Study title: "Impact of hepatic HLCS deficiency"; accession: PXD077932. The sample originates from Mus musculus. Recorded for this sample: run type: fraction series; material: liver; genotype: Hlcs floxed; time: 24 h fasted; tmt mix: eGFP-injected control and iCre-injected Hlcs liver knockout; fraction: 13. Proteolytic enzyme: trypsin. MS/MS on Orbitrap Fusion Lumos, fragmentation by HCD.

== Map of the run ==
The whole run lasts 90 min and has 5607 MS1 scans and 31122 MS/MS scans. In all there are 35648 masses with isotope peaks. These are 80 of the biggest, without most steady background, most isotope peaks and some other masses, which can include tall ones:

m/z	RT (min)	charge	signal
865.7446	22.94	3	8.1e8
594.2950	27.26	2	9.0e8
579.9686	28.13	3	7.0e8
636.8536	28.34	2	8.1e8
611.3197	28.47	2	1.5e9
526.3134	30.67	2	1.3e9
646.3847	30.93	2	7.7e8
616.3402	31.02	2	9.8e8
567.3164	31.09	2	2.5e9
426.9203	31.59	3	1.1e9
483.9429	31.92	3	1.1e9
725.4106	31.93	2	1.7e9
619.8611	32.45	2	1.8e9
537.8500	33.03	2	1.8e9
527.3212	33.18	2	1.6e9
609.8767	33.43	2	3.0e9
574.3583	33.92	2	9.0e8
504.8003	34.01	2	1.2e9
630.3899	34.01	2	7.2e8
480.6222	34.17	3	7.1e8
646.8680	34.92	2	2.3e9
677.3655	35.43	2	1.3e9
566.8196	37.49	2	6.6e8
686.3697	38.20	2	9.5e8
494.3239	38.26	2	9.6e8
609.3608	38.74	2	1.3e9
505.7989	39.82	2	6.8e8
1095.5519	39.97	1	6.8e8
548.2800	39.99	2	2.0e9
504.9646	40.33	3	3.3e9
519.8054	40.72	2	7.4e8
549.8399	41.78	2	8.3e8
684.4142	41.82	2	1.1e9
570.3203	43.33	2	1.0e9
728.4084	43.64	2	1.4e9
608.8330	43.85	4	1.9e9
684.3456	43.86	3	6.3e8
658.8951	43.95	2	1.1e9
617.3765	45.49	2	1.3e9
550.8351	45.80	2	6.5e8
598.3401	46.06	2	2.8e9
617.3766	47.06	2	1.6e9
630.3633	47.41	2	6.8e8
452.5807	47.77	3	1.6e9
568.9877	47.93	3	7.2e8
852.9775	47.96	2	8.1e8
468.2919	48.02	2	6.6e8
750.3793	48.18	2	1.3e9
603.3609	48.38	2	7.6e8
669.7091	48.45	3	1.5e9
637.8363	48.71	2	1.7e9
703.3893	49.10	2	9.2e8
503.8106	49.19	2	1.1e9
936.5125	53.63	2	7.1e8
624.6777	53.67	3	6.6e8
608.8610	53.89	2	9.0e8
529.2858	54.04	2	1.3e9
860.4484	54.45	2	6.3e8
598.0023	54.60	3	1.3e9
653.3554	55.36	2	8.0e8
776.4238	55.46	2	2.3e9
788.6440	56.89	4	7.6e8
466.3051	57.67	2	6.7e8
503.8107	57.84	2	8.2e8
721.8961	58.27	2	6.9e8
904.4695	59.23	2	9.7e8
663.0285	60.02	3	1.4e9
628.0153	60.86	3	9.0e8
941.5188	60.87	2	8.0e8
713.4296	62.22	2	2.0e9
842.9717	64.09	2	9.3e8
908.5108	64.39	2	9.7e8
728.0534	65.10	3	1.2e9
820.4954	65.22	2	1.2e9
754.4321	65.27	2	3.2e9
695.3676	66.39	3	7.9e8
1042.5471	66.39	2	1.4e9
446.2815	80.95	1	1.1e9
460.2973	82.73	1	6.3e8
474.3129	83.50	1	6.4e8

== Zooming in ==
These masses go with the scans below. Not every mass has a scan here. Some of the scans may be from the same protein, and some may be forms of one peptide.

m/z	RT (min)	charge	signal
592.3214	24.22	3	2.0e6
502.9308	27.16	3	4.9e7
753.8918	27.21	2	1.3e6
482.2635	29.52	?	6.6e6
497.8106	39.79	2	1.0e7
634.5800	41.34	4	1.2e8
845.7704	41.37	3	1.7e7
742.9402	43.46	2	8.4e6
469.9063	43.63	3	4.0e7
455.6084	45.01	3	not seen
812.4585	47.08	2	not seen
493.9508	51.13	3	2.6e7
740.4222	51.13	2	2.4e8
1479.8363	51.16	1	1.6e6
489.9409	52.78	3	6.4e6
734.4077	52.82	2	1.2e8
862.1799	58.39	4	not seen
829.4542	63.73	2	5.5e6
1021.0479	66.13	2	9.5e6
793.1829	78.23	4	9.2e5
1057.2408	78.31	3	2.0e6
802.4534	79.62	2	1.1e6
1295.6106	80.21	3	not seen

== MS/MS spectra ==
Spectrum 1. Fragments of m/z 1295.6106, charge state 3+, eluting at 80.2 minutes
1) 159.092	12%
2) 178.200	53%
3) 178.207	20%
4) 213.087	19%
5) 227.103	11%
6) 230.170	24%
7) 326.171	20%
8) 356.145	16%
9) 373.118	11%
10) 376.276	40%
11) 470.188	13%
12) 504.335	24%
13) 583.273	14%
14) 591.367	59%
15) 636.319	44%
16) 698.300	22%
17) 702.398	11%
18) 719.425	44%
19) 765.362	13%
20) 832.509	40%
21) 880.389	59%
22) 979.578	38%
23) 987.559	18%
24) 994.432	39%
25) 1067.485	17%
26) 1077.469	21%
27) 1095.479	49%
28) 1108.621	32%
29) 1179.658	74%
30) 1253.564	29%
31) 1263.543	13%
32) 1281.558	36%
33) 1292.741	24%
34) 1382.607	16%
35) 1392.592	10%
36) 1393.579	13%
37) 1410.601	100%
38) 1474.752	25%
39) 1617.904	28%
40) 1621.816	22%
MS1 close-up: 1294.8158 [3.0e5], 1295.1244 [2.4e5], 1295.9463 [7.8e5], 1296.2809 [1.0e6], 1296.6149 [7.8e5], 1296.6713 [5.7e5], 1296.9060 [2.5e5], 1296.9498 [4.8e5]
Marked peaks: 159.092: imm. W | 213.087: PD internal | 227.103: EP internal | 230.170: intact tag | 326.171: PDL internal | 356.145: EPE internal | 373.118: DC[Carbamidomethyl]P internal | 376.276: y1 | 470.188: PEEN internal | 504.335: y2 | 583.273: PEENL internal | 591.367: y3 | 636.319: b4 | 698.300: PEENLD internal | 702.398: y4-NH3 | 719.425: y4 | 765.362: b5 | 832.509: y5 | 880.389: b6 | 979.578: y6 | 994.432: b7 | 1067.485: a8 | 1077.469: b8-H2O | 1095.479: b8 | 1108.621: y7 | 1179.658: y8 | 1253.564: a9 | 1263.543: b9-H2O | 1281.558: b9 | 1292.741: y9 | 1382.607: a10 | 1392.592: b10-H2O | 1393.579: b10-NH3 | 1410.601: b10 | 1617.904: y12
Peptide: [TMT6plex]-GFSDEDNTWEPEENLDC[Carbamidomethyl]PDLIAEFLQSQK[TMT6plex]
Certainty: 99%

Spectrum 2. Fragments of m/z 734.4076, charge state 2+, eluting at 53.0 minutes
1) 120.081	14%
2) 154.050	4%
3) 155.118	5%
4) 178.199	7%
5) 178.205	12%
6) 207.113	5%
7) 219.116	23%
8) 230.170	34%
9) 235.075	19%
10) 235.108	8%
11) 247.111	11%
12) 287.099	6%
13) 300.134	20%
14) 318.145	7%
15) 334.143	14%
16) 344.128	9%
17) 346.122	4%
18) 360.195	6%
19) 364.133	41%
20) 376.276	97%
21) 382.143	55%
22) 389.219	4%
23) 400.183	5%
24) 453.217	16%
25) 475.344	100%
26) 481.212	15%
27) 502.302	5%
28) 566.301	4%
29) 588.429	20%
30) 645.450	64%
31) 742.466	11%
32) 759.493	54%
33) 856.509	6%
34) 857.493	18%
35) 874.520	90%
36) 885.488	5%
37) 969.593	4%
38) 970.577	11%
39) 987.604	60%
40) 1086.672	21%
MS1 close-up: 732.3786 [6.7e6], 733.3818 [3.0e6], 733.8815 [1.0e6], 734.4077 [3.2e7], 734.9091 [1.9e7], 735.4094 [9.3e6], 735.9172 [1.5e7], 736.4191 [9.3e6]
Marked peaks: 120.081: imm. F | 207.113: a2 | 219.116: M[Oxidation]V-CO internal | 230.170: intact tag | 235.075: SM[Oxidation] internal | 235.108: b2 | 247.111: M[Oxidation]V internal | 287.099: DNG internal | 318.145: b3-CH4SO | 334.143: SM[Oxidation]V internal | 360.195: M[Oxidation]VI internal | 364.133: b3-H2O | 376.276: y1 | 382.143: b3 | 400.183: IDNG internal | 453.217: a4 | 475.344: y2 | 481.212: b4 | 588.429: y3 | 645.450: y4 | 742.466: y5-NH3 | 759.493: y5 | 856.509: y6-H2O | 857.493: y6-NH3 | 874.520: y6 | 969.593: y7-H2O | 970.577: y7-NH3 | 987.604: y7 | 1086.672: y8
Peptide: FSM[Oxidation]VIDNGIVK[TMT6plex]
Certainty: 99%

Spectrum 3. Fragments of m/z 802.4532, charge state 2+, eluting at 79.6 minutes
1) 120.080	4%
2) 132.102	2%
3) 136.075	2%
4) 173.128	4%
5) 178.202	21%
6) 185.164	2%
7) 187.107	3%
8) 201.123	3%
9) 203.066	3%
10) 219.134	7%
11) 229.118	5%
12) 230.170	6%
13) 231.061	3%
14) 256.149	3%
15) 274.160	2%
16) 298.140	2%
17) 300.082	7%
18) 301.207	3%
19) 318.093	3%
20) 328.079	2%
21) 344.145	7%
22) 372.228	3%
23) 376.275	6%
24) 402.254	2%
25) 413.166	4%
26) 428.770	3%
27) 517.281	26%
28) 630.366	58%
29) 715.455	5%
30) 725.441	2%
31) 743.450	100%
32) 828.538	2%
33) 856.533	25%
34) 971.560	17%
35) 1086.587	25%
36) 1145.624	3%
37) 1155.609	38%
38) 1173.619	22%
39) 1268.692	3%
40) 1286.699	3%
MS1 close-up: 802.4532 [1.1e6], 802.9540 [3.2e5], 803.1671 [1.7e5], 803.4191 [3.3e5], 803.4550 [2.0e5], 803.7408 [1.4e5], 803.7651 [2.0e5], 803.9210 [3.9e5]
Marked peaks: 132.102: y1 | 187.107: VS internal | 201.123: y2-H2O | 203.066: DS internal | 219.134: y2 | 229.118: DL internal | 230.170: intact tag | 231.061: DD internal | 300.082: DDS-H2O internal | 301.207: b1 | 318.093: DDS internal | 344.145: LDD internal | 402.254: b2 | 517.281: b3 | 630.366: b4 | 715.455: a5 | 725.441: b5-H2O | 743.450: b5 | 828.538: a6 | 856.533: b6 | 971.560: b7 | 1086.587: b8 | 1145.624: a9 | 1155.609: b9-H2O | 1173.619: b9 | 1268.692: b10-H2O | 1286.699: b10
Peptide: [TMT6plex]-ATDLLLDDSLVSL
Certainty: 99%

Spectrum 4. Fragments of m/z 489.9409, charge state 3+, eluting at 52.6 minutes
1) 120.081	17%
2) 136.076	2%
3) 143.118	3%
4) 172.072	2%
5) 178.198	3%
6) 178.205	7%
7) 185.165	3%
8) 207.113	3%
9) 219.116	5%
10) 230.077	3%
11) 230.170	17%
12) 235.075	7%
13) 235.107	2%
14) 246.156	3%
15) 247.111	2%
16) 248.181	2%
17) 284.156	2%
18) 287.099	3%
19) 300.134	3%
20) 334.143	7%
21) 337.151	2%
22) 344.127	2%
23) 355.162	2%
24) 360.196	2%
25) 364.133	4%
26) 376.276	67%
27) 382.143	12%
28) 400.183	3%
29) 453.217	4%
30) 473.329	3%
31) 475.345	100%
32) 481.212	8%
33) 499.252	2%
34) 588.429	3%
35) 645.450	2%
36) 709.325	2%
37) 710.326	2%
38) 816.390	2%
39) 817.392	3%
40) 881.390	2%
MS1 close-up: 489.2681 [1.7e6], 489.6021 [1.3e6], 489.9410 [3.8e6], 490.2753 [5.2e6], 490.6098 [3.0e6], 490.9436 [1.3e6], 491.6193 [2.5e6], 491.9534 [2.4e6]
The same neutral mass as scan 2, at another charge and at about the same time. Shared peaks include that scan's b2, b3, b4, y1, y2, y3 and y4.
Marked peaks: 120.081: imm. F | 172.072: NG internal | 207.113: a2 | 219.116: M[Oxidation]V-CO internal | 230.077: DN internal | 230.170: intact tag | 235.075: SM[Oxidation] internal | 235.107: b2 | 247.111: M[Oxidation]V internal | 287.099: DNG internal | 334.143: SM[Oxidation]V internal | 360.196: M[Oxidation]VI internal | 364.133: b3-H2O | 376.276: y1 | 382.143: b3 | 400.183: IDNG internal | 453.217: a4 | 475.345: y2 | 481.212: b4 | 588.429: y3 | 645.450: y4 | 709.325: b6 | 816.390: b8-CH4SO
Peptide: FSM[Oxidation]VIDNGIVK[TMT6plex]
Certainty: 99%

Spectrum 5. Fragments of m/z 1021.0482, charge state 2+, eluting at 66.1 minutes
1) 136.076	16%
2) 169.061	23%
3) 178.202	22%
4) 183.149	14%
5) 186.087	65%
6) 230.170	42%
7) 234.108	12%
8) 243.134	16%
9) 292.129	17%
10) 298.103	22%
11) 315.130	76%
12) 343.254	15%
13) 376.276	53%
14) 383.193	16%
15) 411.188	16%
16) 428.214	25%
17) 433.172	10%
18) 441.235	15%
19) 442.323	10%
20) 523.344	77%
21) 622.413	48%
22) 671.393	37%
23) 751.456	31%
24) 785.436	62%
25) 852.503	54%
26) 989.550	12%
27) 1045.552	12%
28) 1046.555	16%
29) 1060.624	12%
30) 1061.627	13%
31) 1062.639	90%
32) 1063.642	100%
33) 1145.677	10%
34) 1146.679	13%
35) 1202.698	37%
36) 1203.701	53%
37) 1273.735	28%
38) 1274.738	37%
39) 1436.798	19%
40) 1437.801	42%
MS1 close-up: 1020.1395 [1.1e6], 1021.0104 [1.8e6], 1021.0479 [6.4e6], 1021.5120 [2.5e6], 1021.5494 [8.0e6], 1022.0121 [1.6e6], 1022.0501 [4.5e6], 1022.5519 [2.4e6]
Marked peaks: no assignments
Peptide: unknown

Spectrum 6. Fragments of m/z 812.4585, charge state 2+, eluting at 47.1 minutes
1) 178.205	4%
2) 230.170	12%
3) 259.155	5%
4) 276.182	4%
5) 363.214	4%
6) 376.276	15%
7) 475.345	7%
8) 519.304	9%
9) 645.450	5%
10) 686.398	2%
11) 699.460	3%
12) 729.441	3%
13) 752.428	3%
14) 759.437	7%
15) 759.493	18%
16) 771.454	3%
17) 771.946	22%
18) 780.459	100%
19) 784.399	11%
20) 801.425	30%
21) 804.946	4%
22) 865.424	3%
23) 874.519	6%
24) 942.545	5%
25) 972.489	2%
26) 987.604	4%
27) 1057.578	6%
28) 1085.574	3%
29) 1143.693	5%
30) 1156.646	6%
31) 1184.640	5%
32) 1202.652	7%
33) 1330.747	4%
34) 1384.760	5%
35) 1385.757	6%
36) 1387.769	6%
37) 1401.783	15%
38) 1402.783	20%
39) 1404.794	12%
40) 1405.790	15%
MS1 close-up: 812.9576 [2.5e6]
Relative to scan 4, the neutral mass is about 156.10 Da heavier. Shared peaks include that scan's y1, y2 and y4. Moved by the same mass: scan 4's b6 to 865.424 (b7 here).
Marked peaks: 230.170: intact tag | 276.182: a2 | 363.214: a3 | 376.276: y1 | 475.345: y2 | 645.450: y4 | 686.398: b6-CH4SO | 759.493: y5 | 780.459: p-CH4SO^2 | 801.425: b7-CH4SO | 865.424: b7 | 874.519: y6 | 972.489: b9-CH4SO | 987.604: y7 | 1085.574: b10-CH4SO | 1184.640: b11-CH4SO
Peptide: RFSM[Oxidation]VIDNGIVK[TMT6plex]
Certainty: 99%

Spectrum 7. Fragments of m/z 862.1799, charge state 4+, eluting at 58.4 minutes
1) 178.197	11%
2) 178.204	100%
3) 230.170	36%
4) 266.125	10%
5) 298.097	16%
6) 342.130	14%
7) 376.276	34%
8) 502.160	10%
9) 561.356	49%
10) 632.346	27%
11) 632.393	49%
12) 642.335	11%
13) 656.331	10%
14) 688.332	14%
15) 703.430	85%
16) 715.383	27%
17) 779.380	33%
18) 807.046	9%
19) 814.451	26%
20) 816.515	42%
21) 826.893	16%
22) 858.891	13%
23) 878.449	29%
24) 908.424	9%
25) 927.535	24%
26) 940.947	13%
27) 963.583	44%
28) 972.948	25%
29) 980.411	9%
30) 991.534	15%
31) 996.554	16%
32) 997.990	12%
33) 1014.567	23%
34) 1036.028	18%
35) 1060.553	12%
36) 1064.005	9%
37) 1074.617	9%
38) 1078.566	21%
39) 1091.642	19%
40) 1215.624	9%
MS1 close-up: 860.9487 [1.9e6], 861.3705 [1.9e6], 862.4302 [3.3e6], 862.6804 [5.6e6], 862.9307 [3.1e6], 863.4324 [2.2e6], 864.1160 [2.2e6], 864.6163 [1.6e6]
Marked peaks: 230.170: intact tag | 266.125: HQ internal | 298.097: HC[Carbamidomethyl] internal | 342.130: PED internal | 376.276: y1 | 502.160: C[Carbamidomethyl]PED internal | 561.356: y3 | 632.346: b4 | 632.393: y4 | 688.332: b10^2 | 703.430: y5 | 715.383: b5-CH4SO | 779.380: b5 | 814.451: b6-CH4SO | 816.515: y6 | 858.891: b13^2 | 878.449: b6 | 908.424: b14^2 | 927.535: b7-CH4SO | 963.583: y7 | 972.948: b15^2 | 991.534: b7 | 1014.567: b8-CH4SO | 1036.028: y16^2 | 1060.553: b8-H2O | 1074.617: y8-NH3 | 1078.566: b8 | 1091.642: y8 | 1215.624: b9
Peptide: [TMT6plex]-ATTEM[Oxidation]VLSHC[Carbamidomethyl]PEDVELC[Carbamidomethyl]HQFIAAGQK[TMT6plex]
Certainty: 99%

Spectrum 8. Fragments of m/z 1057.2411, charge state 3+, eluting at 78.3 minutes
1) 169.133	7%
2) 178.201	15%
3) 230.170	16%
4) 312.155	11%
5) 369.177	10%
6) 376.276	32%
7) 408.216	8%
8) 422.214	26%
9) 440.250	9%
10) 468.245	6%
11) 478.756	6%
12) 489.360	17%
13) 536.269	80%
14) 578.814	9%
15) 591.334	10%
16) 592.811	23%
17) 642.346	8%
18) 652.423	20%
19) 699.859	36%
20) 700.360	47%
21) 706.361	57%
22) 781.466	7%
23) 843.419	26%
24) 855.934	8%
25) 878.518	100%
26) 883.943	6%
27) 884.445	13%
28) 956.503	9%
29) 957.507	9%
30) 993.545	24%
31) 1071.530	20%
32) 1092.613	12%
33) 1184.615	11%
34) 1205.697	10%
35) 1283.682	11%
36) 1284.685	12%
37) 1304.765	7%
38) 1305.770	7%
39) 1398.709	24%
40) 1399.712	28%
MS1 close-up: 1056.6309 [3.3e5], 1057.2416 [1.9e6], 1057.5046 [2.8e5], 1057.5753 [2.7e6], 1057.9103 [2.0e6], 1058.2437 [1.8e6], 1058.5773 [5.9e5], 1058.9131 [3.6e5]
Marked peaks: 230.170: intact tag | 312.155: VDP internal | 369.177: PVDG internal | 376.276: y1 | 422.214: b5^2 | 468.245: PVDGV internal | 478.756: b6^2 | 489.360: y2 | 536.269: b7^2 | 591.334: b3 | 592.811: b8^2 | 642.346: b9^2 | 652.423: y3 | 699.859: b10^2 | 700.360: b10^2 13C | 706.361: b4 | 781.466: y4 | 843.419: b5 | 878.518: y5 | 883.943: b14^2 | 884.445: b14^2 13C | 956.503: b6 | 957.507: b6 13C | 993.545: y6 | 1071.530: b7 | 1092.613: y7 | 1184.615: b8 | 1205.697: y8 | 1283.682: b9 | 1284.685: b9 13C | 1304.765: y9 | 1305.770: y9 13C | 1398.709: b10 | 1399.712: b10 13C
Peptide: [TMT6plex]-DFVDHIDLVDPVDGVVLVDPEYLK[TMT6plex]
Certainty: 99%

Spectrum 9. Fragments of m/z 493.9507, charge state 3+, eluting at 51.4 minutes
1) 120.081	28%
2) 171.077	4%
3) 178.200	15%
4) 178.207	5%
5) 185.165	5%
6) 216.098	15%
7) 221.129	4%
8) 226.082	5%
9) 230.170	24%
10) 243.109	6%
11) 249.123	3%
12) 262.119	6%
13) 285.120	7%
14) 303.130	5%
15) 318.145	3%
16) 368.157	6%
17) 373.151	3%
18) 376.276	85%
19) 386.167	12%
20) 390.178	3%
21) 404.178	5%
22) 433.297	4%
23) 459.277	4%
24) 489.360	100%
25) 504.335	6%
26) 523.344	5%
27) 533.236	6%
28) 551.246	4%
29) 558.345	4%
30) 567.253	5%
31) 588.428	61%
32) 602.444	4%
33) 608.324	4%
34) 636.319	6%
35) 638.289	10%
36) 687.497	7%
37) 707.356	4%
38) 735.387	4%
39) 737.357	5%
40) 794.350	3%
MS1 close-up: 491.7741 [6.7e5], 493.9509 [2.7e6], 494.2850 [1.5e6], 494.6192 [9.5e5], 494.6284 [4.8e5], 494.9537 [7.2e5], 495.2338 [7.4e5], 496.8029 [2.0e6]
Marked peaks: 120.081: imm. F | 216.098: b2 | 221.129: TF-CO internal | 230.170: intact tag | 243.109: NQ internal | 249.123: TF internal | 262.119: FN internal | 285.120: b3-H2O | 303.130: b3 | 376.276: y1 | 386.167: b4-H2O | 390.178: FNQ internal | 404.178: b4 | 489.360: y2 | 533.236: b5-H2O | 551.246: b5 | 588.428: y3 | 687.497: y4
Peptide: TNSTFNQVVLK[TMT6plex]
Certainty: 99%

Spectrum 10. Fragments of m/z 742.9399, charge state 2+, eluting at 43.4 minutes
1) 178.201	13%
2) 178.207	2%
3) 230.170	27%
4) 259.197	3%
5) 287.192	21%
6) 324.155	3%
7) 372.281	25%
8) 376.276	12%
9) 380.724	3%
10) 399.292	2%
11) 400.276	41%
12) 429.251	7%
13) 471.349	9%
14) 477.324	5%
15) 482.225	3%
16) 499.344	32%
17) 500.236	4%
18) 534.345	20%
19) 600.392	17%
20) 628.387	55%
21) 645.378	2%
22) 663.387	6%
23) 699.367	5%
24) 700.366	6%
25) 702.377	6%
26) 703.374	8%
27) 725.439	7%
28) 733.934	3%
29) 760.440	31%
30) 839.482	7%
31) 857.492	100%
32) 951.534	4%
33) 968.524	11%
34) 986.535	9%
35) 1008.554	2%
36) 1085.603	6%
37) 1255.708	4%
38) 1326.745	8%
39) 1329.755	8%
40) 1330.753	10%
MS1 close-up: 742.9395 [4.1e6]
Marked peaks: 230.170: intact tag | 259.197: a1 | 287.192: b1 | 324.155: EPP internal | 372.281: a2 | 376.276: y1 | 380.724: y5^2 | 400.276: b2 | 429.251: y6^2 | 471.349: a3 | 477.324: y2 | 482.225: PPEGT internal | 499.344: b3 | 534.345: y3 | 600.392: a4 | 628.387: b4 | 645.378: y4-H2O | 663.387: y4 | 725.439: b5 | 733.934: p-H2O^2 | 760.440: y5 | 839.482: y6-H2O | 857.492: y6 | 951.534: b7 | 968.524: y7-H2O | 986.535: y7 | 1008.554: b8 | 1085.603: y8
Peptide: [TMT6plex]-GIVEPPEGTK[TMT6plex]
Certainty: 99%

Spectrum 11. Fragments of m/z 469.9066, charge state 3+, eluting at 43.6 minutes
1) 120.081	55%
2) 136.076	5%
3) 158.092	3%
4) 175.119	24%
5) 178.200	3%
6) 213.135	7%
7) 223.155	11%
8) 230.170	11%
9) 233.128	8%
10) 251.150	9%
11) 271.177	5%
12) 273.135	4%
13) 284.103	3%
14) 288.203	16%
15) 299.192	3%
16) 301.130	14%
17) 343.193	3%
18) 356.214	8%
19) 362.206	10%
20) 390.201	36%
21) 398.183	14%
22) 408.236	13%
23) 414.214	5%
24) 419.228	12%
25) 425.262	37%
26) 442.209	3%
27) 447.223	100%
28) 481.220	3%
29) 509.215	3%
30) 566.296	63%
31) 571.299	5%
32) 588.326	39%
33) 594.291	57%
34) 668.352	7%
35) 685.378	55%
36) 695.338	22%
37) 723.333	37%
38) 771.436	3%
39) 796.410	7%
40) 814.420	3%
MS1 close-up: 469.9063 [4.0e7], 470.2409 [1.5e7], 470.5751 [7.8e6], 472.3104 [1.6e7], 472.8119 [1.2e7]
Marked peaks: 120.081: imm. F | 136.076: imm. Y | 158.092: y1-NH3 | 175.119: y1 | 213.135: y3^2 | 223.155: HI-CO internal | 230.170: intact tag | 251.150: HI internal | 271.177: y2-NH3 | 273.135: YH-CO internal | 288.203: y2 | 301.130: YH internal | 343.193: y5^2 | 362.206: a1 | 390.201: b1 | 398.183: PYH internal | 408.236: y3-NH3 | 414.214: YHI internal | 419.228: a2 | 425.262: y3 | 447.223: b2 | 566.296: a3 | 571.299: y4-NH3 | 588.326: y4 | 594.291: b3 | 668.352: y5-NH3 | 685.378: y5 | 695.338: a4 | 723.333: b4 | 796.410: y6-H2O | 814.420: y6
Peptide: [TMT6plex]-C[Carbamidomethyl]GFEPYHIR
Certainty: 99%

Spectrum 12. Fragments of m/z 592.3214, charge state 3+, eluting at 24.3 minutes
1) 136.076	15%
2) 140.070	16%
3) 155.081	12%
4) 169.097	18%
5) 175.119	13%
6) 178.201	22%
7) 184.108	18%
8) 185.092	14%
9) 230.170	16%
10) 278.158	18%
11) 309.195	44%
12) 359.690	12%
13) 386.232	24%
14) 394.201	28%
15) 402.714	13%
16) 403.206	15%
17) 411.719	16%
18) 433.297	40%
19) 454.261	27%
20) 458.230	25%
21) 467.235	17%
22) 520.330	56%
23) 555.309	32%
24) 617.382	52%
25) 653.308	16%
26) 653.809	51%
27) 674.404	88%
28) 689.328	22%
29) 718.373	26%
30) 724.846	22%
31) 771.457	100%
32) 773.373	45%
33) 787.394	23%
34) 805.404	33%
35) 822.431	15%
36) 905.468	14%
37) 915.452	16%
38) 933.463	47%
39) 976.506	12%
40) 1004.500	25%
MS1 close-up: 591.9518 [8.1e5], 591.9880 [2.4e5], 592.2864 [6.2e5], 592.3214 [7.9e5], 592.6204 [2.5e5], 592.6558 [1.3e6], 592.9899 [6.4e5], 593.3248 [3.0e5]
Marked peaks: 136.076: imm. Y | 155.081: PG internal | 169.097: AP internal | 185.092: PS internal | 230.170: intact tag | 278.158: b3^2 | 309.195: y4^2 | 359.690: b4^2 | 386.232: y6^2 | 394.201: b5-H2O^2 | 403.206: b5^2 | 433.297: y2 | 454.261: b2 | 458.230: b6-H2O^2 | 467.235: b6^2 | 520.330: y3 | 555.309: b3 | 617.382: y4 | 674.404: y5 | 718.373: b4 | 771.457: y6 | 787.394: b5-H2O | 805.404: b5 | 905.468: a6 | 915.452: b6-H2O | 933.463: b6 | 976.506: a7 | 1004.500: b7
Peptide: [TMT6plex]-SHTYSQAPGPSGK[TMT6plex]
Certainty: 99%

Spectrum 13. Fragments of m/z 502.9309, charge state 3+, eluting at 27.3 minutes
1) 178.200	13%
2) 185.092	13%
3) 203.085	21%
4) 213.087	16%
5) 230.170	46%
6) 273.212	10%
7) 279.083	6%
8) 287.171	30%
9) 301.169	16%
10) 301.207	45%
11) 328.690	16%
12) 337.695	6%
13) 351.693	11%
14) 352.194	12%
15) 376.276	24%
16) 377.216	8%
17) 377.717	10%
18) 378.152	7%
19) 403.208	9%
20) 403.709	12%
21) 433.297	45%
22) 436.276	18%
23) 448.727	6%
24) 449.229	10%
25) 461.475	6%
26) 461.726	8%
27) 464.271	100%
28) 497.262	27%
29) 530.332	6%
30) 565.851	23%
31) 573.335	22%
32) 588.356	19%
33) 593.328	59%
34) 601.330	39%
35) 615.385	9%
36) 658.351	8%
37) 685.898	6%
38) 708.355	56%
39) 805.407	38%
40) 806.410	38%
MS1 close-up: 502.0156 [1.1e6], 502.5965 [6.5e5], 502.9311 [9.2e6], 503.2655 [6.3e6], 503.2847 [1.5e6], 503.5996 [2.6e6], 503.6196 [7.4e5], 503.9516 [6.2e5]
Marked peaks: 185.092: PD-CO internal | 213.087: PD internal | 230.170: intact tag | 273.212: a1 | 301.169: b3^2 | 301.207: b1 | 351.693: b4^2 | 376.276: y1 | 403.208: y5^2 | 433.297: y2 | 436.276: a2 | 448.727: b6-H2O^2 | 464.271: b2 | 573.335: a3 | 593.328: y3 | 601.330: b3 | 708.355: y4 | 805.407: y5 | 806.410: y5 13C
Peptide: [TMT6plex]-AYHTPDC[Carbamidomethyl]GK[TMT6plex]
Certainty: 99%

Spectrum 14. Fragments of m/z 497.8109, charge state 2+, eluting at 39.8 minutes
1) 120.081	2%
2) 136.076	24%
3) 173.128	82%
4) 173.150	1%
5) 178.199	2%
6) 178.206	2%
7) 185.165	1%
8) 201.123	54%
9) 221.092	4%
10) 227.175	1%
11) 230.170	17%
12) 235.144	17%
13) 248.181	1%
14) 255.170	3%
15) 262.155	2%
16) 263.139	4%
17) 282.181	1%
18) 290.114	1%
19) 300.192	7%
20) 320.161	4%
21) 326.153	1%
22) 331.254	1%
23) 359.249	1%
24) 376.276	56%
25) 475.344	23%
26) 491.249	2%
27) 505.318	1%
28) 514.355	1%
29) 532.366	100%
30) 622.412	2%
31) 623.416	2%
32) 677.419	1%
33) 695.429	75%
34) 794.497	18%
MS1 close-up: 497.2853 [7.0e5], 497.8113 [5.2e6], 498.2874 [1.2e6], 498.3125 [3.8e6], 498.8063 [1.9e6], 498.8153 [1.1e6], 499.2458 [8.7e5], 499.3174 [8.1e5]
Marked peaks: 136.076: imm. Y | 173.128: a2 | 201.123: b2 | 221.092: YG internal | 230.170: intact tag | 235.144: VY-CO internal | 263.139: VY internal | 282.181: b3-H2O | 300.192: b3 | 320.161: VYG internal | 359.249: y1-NH3 | 376.276: y1 | 475.344: y2 | 514.355: y3-H2O | 532.366: y3 | 677.419: y4-H2O | 695.429: y4 | 794.497: y5
Peptide: SIVYGVK[TMT6plex]
Certainty: 99%

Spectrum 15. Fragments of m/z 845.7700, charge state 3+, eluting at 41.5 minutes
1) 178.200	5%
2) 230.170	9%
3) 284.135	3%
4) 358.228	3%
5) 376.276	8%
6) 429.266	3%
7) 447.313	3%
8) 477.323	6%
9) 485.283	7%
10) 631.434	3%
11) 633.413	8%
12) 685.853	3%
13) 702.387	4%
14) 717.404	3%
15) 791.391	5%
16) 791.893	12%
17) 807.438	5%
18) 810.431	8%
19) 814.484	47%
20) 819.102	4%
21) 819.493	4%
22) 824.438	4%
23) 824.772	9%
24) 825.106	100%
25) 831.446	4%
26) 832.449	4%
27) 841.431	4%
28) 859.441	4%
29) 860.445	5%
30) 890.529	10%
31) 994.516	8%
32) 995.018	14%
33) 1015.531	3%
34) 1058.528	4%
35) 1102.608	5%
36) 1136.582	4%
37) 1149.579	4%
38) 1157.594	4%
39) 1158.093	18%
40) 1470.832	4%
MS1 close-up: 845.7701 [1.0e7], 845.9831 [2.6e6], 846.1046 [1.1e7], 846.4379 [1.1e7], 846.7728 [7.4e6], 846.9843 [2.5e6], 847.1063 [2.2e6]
Marked peaks: 230.170: intact tag | 376.276: y1 | 477.323: y2 | 485.283: b5 | 633.413: y4 | 819.493: y5 | 824.438: p-CH4SO^3 | 824.772: p-CH4SO^3 13C | 831.446: a8 | 832.449: a8 13C | 841.431: b8-H2O | 859.441: b8 | 860.445: b8 13C | 890.529: y6 | 1102.608: y8
Peptide: IASGRPYNPSM[Oxidation]SRPDAWGVTK[TMT6plex]
Certainty: 85%

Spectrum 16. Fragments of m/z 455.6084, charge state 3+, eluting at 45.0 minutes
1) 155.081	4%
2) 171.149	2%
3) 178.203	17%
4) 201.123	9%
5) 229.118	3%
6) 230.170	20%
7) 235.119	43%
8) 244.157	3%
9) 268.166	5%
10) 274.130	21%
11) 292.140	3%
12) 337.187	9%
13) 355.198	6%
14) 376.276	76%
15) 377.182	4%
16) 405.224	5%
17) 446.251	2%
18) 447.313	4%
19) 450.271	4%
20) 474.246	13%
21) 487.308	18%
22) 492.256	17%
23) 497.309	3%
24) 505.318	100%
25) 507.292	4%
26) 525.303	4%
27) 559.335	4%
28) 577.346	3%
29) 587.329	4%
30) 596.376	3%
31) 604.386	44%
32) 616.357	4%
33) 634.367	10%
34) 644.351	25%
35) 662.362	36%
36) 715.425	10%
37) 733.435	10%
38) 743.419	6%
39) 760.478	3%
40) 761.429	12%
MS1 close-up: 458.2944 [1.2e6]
Marked peaks: 155.081: PG internal | 201.123: LS internal | 229.118: VE internal | 230.170: intact tag | 235.119: b2 | 244.157: y2-H2O^2 | 268.166: PGL internal | 274.130: b3-H2O | 292.140: b3 | 355.198: PGLS internal | 376.276: y1 | 405.224: b4 | 474.246: b5-H2O | 487.308: y2-H2O | 492.256: b5 | 505.318: y2 | 525.303: PGLSIG internal | 587.329: b6-H2O | 604.386: y3 | 634.367: a7 | 644.351: b7-H2O | 662.362: b7 | 733.435: a8 | 743.419: b8-H2O | 760.478: y5 | 761.429: b8
Peptide: HPGLSIGVVEK[TMT6plex]
Certainty: 99%

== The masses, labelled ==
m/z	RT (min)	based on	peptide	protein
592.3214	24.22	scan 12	[TMT6plex]-SHTYSQAPGPSGK[TMT6plex]	Adhfe1
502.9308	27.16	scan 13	[TMT6plex]-AYHTPDC[Carbamidomethyl]GK[TMT6plex]	Bhmt
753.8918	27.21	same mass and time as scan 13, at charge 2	[TMT6plex]-AYHTPDC[Carbamidomethyl]GK[TMT6plex]	Bhmt
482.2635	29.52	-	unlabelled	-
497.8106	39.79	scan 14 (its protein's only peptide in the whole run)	SIVYGVK[TMT6plex]	Shfl (rests on one peptide)
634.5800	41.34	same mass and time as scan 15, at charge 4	IASGRPYNPSM[Oxidation]SRPDAWGVTK[TMT6plex]	Bhmt
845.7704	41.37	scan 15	IASGRPYNPSM[Oxidation]SRPDAWGVTK[TMT6plex]	Bhmt
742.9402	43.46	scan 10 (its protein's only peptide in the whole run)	[TMT6plex]-GIVEPPEGTK[TMT6plex]	Cmah (rests on one peptide)
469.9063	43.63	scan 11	[TMT6plex]-C[Carbamidomethyl]GFEPYHIR	Bhmt (or a close relative)
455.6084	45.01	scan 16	HPGLSIGVVEK[TMT6plex]	L2hgdh
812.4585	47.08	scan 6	RFSM[Oxidation]VIDNGIVK[TMT6plex]	Prdx5
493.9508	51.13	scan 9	TNSTFNQVVLK[TMT6plex]	Rpl18
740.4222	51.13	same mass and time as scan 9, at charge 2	TNSTFNQVVLK[TMT6plex]	Rpl18
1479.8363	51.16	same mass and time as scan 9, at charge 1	TNSTFNQVVLK[TMT6plex]	Rpl18
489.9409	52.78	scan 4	FSM[Oxidation]VIDNGIVK[TMT6plex]	Prdx5
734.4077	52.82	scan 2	FSM[Oxidation]VIDNGIVK[TMT6plex]	Prdx5
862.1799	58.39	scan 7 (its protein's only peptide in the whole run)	[TMT6plex]-ATTEM[Oxidation]VLSHC[Carbamidomethyl]PEDVELC[Carbamidomethyl]HQFIAAGQK[TMT6plex]	Nars2 (rests on one peptide)
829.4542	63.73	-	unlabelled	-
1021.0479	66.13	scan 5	unlabelled	-
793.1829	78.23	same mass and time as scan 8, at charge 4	[TMT6plex]-DFVDHIDLVDPVDGVVLVDPEYLK[TMT6plex]	Arrb1
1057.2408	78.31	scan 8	[TMT6plex]-DFVDHIDLVDPVDGVVLVDPEYLK[TMT6plex]	Arrb1
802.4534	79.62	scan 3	[TMT6plex]-ATDLLLDDSLVSL	Prdx5
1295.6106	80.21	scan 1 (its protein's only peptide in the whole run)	[TMT6plex]-GFSDEDNTWEPEENLDC[Carbamidomethyl]PDLIAEFLQSQK[TMT6plex]	Cbx1 (rests on one peptide)

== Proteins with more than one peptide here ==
- Scans 2, 3, 4 and 6: 3 peptides of Peroxiredoxin-5, mitochondrial (Prdx5, P99029). These scans cover residues 156-168 and 176-187 of its 210 residues.
- Scans 11, 13 and 15: 3 peptides of Betaine--homocysteine S-methyltransferase 1 (Bhmt, O35490). These scans cover residues 250-258, 300-308 and 357-377 of its 407 residues. 1 of the peptides could also come from a close relative.